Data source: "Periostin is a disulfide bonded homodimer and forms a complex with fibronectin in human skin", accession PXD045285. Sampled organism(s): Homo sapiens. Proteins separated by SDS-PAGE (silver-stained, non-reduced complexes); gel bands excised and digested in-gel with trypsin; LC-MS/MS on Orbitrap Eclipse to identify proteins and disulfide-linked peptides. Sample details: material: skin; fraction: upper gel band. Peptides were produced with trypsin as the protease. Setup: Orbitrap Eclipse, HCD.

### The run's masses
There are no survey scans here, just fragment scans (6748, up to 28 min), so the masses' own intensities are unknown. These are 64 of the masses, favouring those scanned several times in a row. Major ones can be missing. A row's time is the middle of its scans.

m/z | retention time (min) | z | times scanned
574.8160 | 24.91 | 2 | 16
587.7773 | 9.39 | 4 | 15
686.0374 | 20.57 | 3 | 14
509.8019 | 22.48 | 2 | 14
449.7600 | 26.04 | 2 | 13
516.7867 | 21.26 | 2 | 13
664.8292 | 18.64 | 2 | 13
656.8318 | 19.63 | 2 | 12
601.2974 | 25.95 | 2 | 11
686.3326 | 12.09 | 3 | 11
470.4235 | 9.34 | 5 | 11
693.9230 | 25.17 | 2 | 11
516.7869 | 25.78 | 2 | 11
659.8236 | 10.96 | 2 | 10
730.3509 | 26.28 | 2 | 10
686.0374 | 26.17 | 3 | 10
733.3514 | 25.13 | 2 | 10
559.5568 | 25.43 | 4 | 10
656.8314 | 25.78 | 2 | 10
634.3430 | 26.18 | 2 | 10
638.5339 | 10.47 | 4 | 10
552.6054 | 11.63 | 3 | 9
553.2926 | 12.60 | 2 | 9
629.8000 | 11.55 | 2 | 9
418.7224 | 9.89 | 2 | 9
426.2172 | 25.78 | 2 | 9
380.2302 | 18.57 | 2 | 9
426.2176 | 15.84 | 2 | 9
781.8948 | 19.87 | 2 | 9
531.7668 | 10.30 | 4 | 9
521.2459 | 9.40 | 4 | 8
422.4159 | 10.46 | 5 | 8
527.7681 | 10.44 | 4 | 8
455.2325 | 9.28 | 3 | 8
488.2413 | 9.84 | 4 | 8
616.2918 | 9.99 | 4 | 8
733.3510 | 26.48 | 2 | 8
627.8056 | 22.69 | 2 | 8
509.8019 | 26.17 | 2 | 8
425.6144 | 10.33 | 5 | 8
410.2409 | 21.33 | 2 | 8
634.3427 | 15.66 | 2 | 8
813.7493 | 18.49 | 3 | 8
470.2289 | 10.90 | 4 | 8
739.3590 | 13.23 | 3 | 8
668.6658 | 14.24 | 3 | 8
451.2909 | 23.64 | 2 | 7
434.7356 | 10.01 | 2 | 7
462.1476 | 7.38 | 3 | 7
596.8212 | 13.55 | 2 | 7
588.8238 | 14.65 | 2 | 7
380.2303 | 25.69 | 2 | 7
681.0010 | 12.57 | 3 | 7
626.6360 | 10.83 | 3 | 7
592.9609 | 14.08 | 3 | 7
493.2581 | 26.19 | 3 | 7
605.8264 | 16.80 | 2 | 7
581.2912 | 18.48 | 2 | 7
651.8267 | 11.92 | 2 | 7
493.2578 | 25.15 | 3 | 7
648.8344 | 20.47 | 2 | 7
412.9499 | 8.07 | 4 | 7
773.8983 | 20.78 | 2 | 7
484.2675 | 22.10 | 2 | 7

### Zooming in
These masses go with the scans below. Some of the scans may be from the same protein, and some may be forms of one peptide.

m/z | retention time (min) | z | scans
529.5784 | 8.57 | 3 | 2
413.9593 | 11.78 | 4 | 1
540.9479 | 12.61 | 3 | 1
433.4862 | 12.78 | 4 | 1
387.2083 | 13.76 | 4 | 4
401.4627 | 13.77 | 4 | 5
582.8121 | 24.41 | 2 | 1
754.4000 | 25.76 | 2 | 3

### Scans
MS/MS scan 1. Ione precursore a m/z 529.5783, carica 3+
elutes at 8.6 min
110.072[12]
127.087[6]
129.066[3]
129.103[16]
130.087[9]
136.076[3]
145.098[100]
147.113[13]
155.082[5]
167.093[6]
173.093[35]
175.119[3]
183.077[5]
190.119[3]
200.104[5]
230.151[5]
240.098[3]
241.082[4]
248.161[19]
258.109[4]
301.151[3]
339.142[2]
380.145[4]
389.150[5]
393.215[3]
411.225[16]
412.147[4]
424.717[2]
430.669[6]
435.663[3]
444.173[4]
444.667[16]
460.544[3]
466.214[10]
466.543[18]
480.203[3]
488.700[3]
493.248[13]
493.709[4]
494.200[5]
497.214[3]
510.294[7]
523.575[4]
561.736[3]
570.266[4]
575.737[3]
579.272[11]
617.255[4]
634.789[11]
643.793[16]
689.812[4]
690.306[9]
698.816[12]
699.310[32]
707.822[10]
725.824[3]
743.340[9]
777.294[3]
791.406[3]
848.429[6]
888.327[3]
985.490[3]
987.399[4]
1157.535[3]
Matched peaks:
147.11: y1 +K
248.16: y2 +T
411.23: y3 +Y
510.29: y4 +V
791.41: y6 +SH[Carbamidomethyl]
848.43: y7 +G
424.72: y7^2
985.49: y8 +H
493.25: y8^2
1157.54: y10 +GD
579.27: y10^2
643.79: y11^2 +E
707.82: y12^2 +Q
743.34: y13^2 +A
173.09: b2 +TA
301.15: b3 +Q
129.10: y1-18
130.09: y1-17
230.15: y2-18
393.22: y3-18
570.27: y10-18^2
634.79: y11-18^2
698.82: y12-18^2
699.31: y12-17^2
155.08: b2-18
145.10: a2
523.58: prec-18^3
200.10: internal AQ
240.10: internal QE-18
258.11: internal QE
339.14: internal GSH[Carbamidomethyl]
110.07: immonium H
136.08: immonium Y
Peptide call: TAQEGDHGSH[Carbamidomethyl]VYTK (prob. 75%)
Protein: Alpha-2-macroglobulin (A2M, P01023), if the peptide is right

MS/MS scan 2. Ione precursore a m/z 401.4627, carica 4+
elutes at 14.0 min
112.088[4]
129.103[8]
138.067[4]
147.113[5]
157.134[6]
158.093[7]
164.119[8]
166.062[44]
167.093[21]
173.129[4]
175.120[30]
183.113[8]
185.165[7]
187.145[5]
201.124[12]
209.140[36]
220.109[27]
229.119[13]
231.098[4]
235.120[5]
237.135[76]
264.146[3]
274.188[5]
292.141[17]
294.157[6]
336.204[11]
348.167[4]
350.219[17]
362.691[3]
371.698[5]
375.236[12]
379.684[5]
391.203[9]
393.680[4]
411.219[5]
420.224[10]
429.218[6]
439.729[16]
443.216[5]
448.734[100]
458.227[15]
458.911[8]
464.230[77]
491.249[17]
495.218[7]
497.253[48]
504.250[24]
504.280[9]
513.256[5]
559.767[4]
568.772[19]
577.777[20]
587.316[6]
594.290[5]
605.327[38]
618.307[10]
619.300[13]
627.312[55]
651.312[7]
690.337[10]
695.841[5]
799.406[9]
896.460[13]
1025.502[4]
Matched peaks:
175.12: y1 +R
274.19: y2 +V
375.24: y3 +T
504.28: y4 +E
605.33: y5 +T
799.41: y6 +H[Carbamidomethyl]
896.46: y7 +P
448.73: y7^2
1025.50: y8 +E
513.26: y8^2
577.78: y9^2 +E
627.31: y10^2 +V
695.84: y11^2 +H
464.23: y11^3
497.25: y12^3 +V
350.22: b3 +LVH
158.09: y1-17
587.32: y5-18
391.20: y6-18^2
439.73: y7-18^2
504.25: y8-18^2
568.77: y9-18^2
618.31: y10-18^2
185.17: a2
173.13: internal TV-28
183.11: internal TV-18
201.12: internal TV
209.14: internal VH-28
229.12: internal VE
231.10: internal TE
237.14: internal VH
264.15: internal PH[Carbamidomethyl]-28
292.14: internal PH[Carbamidomethyl]
336.20: internal VHV
495.22: internal HVEE
112.09: immonium R-17
Peptide call: LVHVEEPH[Carbamidomethyl]TETVR (prob. 75%)
Protein: Alpha-2-macroglobulin (A2M, P01023), if the peptide is right

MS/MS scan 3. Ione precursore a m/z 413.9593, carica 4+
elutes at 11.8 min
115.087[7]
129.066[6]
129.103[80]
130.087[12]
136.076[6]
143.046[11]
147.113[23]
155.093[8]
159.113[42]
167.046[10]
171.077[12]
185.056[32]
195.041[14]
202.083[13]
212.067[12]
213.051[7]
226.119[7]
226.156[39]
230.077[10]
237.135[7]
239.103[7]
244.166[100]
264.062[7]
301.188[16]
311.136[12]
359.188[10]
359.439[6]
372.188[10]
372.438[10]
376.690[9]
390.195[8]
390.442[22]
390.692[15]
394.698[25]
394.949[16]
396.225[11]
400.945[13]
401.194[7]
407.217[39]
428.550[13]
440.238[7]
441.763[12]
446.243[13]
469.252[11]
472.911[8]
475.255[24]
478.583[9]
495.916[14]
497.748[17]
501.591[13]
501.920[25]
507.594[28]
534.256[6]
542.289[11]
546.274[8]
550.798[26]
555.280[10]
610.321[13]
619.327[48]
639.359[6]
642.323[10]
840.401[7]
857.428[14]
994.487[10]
Matched peaks:
147.11: y1 +K
244.17: y2 +P
441.76: y7^2
550.80: y8^2 +W[Dioxidation]
619.33: y9^2 +H
446.24: y10^3 +V
475.26: y11^3 +S
230.08: b2 +DN
129.10: y1-18
130.09: y1-17
226.16: y2-18
542.29: y8-17^2
610.32: y9-18^2
212.07: b2-18
213.05: b2-17
202.08: a2
Peptide call: DNSVHW[Dioxidation]ERPQKPK (prob. 90%)
Protein: Alpha-2-macroglobulin (A2M, P01023)

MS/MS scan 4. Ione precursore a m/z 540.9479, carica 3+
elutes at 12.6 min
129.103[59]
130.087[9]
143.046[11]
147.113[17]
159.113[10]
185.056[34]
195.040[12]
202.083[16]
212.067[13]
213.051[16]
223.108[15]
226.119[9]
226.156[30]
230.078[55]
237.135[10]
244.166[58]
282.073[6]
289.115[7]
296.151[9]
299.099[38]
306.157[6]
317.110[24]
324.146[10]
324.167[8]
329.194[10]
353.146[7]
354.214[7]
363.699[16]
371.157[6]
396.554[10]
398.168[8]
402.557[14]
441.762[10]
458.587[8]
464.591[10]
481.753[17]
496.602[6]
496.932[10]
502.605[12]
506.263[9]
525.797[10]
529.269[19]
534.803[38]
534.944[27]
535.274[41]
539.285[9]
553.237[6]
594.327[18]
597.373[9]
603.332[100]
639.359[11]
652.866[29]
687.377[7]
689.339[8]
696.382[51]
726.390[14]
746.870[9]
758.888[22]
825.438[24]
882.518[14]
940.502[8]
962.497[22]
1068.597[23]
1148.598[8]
Compared with scan 3, the neutral mass is about 31.99 Da lighter. Shared peaks include scan 3's b2, y1, y2 and y7^2. Shifted by that mass, divided by the ion's charge: that scan's y8^2 to 534.80, y9^2 to 603.33, y11^3 to 464.59.
Matched peaks:
147.11: y1 +K
244.17: y2 +P
597.37: y5 +PQK
882.52: y7 +ER
441.76: y7^2
1068.60: y8 +W
534.80: y8^2
603.33: y9^2 +H
652.87: y10^2 +V
696.38: y11^2 +S
464.59: y11^3
502.61: y12^3 +N
230.08: b2 +DN
317.11: b3 +S
553.24: b5 +VH
689.34: b11^2
129.10: y1-18
130.09: y1-17
226.16: y2-18
525.80: y8-18^2
594.33: y9-18^2
687.38: y11-18^2
212.07: b2-18
213.05: b2-17
299.10: b3-18
398.17: b4-18
202.08: a2
289.12: a3
534.94: prec-18^3
535.27: prec-17^3
226.12: internal PQ
237.14: internal VH
296.15: internal HW-28
306.16: internal SVH-18
324.15: internal HW
324.17: internal SVH
354.21: internal PQK
Peptide call: DNSVHWERPQKPK (prob. 99%)
Protein: Alpha-2-macroglobulin (A2M, P01023)

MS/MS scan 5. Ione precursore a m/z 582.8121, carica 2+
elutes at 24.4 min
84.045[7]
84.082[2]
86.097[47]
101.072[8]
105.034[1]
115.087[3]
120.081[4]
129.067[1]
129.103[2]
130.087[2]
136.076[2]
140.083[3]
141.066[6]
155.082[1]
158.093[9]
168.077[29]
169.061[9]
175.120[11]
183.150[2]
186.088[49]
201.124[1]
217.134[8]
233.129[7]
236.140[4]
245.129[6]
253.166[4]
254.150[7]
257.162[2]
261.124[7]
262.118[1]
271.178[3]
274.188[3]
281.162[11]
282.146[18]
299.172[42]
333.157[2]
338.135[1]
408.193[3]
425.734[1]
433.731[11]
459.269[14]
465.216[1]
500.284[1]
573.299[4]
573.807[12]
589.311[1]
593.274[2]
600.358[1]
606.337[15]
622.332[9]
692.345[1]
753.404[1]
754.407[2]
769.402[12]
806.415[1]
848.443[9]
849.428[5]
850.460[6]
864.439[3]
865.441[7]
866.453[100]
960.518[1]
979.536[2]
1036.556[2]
Matched peaks:
175.12: y1 +R
274.19: y2 +V
459.27: y4 +GQ
606.34: y5 +F
753.40: y6 +F
866.45: y7 +P[Oxidation]
433.73: y7^2
979.54: y8 +I
1036.56: y9 +G
186.09: b2 +QG
299.17: b3 +I
257.16: y2-17
589.31: y5-17
849.43: y7-17
168.08: b2-18
169.06: b2-17
281.16: b3-18
282.15: b3-17
101.07: a1
158.09: a2
271.18: a3
573.81: prec-18^2
233.13: internal P[Oxidation]F-28
261.12: internal P[Oxidation]F
333.16: internal FGQ
408.19: internal P[Oxidation]FF
465.22: internal P[Oxidation]FFG
593.27: internal P[Oxidation]FFGQ
692.35: internal P[Oxidation]FFGQV
84.05: immonium Q-17
86.10: immonium L/I
120.08: immonium F
Peptide call: QGIP[Oxidation]FFGQVR (prob. 60%)
Protein: Alpha-2-macroglobulin (A2M, P01023), if the peptide is right

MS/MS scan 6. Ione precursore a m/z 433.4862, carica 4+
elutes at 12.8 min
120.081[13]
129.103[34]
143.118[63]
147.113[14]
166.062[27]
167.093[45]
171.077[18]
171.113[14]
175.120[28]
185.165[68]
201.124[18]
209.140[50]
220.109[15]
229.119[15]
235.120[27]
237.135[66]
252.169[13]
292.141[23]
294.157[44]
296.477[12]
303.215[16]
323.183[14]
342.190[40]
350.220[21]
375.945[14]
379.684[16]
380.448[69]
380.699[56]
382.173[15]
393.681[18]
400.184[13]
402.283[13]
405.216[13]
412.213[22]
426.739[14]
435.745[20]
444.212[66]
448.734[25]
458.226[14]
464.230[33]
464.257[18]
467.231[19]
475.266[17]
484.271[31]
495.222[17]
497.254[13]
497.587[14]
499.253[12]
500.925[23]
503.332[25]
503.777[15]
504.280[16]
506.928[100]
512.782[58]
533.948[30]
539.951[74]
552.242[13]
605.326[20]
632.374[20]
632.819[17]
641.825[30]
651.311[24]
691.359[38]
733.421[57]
Matched peaks:
147.11: y1 +K
303.22: y2 +R
402.28: y3 +V
503.33: y4 +T
252.17: y4^2
632.37: y5 +E
733.42: y6 +T
464.26: y7^2 +H[Carbamidomethyl]
512.78: y8^2 +P
342.19: y8^3
641.83: y10^2 +EE
691.36: y11^2 +V
506.93: y12^3 +H
380.45: y12^4
539.95: y13^3 +V
405.22: y13^4
350.22: b3 +LVH
129.10: y1-18
503.78: y8-18^2
632.82: y10-18^2
185.17: a2
495.22: internal HVEE
380.70: y12^4 iso1
504.28: y8-18^2 iso1
Peptide call: LVHVEEPH[Carbamidomethyl]TETVRK (prob. 70%)
Protein: Alpha-2-macroglobulin (A2M, P01023), if the peptide is right

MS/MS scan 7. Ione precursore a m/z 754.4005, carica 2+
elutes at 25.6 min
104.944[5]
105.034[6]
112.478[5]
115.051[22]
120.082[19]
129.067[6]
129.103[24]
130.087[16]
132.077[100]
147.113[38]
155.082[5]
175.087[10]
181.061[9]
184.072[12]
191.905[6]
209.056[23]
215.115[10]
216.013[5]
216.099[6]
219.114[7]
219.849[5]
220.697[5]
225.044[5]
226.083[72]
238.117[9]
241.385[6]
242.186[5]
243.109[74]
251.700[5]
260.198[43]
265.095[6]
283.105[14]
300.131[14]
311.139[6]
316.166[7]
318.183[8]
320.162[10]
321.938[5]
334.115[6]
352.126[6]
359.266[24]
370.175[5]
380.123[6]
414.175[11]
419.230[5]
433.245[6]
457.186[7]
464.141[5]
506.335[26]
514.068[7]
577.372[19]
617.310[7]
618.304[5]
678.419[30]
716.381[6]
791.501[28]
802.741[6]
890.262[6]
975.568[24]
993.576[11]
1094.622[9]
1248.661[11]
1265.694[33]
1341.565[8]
Matched peaks:
147.11: y1 +K
260.20: y2 +L
359.27: y3 +V
506.34: y4 +F
577.37: y5 +A
678.42: y6 +T
791.50: y7 +L
993.58: y8 +W[Oxidation]
1094.62: y9 +T
1265.69: y11 +GN
243.11: b2 +NQ
300.13: b3 +G
414.18: b4 +N
129.10: y1-18
130.09: y1-17
242.19: y2-18
975.57: y8-18
1248.66: y11-17
226.08: b2-17
283.11: b3-17
215.12: a2
216.10: internal NT
219.11: internal AF
316.17: internal W[Oxidation]L
318.18: internal AFV
320.16: internal TAF
419.23: internal TAFV
433.25: internal LTAF
120.08: immonium F
Peptide call: NQGNTW[Oxidation]LTAFVLK (prob. 90%)
Protein: Alpha-2-macroglobulin (A2M, P01023) (or a close relative)

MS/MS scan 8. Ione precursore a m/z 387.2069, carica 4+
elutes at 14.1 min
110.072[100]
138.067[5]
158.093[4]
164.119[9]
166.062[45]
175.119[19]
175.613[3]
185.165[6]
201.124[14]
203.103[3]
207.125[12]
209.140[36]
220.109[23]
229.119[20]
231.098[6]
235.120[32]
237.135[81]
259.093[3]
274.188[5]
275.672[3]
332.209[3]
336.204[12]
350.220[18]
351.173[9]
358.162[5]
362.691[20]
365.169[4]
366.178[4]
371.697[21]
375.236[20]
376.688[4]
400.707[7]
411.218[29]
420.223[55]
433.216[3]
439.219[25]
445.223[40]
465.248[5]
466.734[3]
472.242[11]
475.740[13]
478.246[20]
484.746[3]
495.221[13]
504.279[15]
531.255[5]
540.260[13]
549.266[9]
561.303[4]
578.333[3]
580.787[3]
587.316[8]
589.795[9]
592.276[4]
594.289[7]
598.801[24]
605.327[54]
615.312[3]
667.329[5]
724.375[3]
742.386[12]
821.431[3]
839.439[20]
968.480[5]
Matched peaks:
175.12: y1 +R
274.19: y2 +V
375.24: y3 +T
504.28: y4 +E
605.33: y5 +T
742.39: y6 +H
371.70: y6^2
839.44: y7 +P
420.22: y7^2
968.48: y8 +E
484.75: y8^2
549.27: y9^2 +E
598.80: y10^2 +V
667.33: y11^2 +H
445.22: y11^3
478.25: y12^3 +V
350.22: b3 +LVH
175.61: b3^2
578.33: b5 +VE
158.09: y1-17
587.32: y5-18
724.38: y6-18
362.69: y6-18^2
821.43: y7-18
411.22: y7-18^2
475.74: y8-18^2
540.26: y9-18^2
589.80: y10-18^2
332.21: b3-18
185.17: a2
201.12: internal TV
203.10: internal TE-28
207.13: internal PH-28
209.14: internal VH-28
229.12: internal VE
231.10: internal TE
235.12: internal PH
237.14: internal VH
259.09: internal EE
336.20: internal VHV
358.16: internal VEE
366.18: internal HVE
465.25: internal VHVE
495.22: internal HVEE
110.07: immonium H
Peptide call: LVHVEEPHTETVR (prob. 99%)
Protein: Alpha-2-macroglobulin (A2M, P01023)

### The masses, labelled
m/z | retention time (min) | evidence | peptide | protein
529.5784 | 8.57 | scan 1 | TAQEGDHGSH[Carbamidomethyl]VYTK (uncertain) | A2M, if the peptide is right
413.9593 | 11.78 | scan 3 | DNSVHW[Dioxidation]ERPQKPK | A2M
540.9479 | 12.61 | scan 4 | DNSVHWERPQKPK | A2M
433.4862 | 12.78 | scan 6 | LVHVEEPH[Carbamidomethyl]TETVRK (uncertain) | A2M, if the peptide is right
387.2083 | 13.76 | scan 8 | LVHVEEPHTETVR | A2M
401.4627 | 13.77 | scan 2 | LVHVEEPH[Carbamidomethyl]TETVR (uncertain) | A2M, if the peptide is right
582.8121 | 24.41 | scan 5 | QGIP[Oxidation]FFGQVR (uncertain) | A2M, if the peptide is right
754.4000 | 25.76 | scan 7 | NQGNTW[Oxidation]LTAFVLK | A2M (or a close relative)

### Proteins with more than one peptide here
- Scans 3, 4, 7 and 8: 3 peptides of Alpha-2-macroglobulin (A2M, P01023). These scans cover residues 720-732, 1035-1047 and 1178-1190 of its 1474 residues. 1 of the peptides could also come from a close relative. Scans 1, 2, 5 and 6 may belong here too.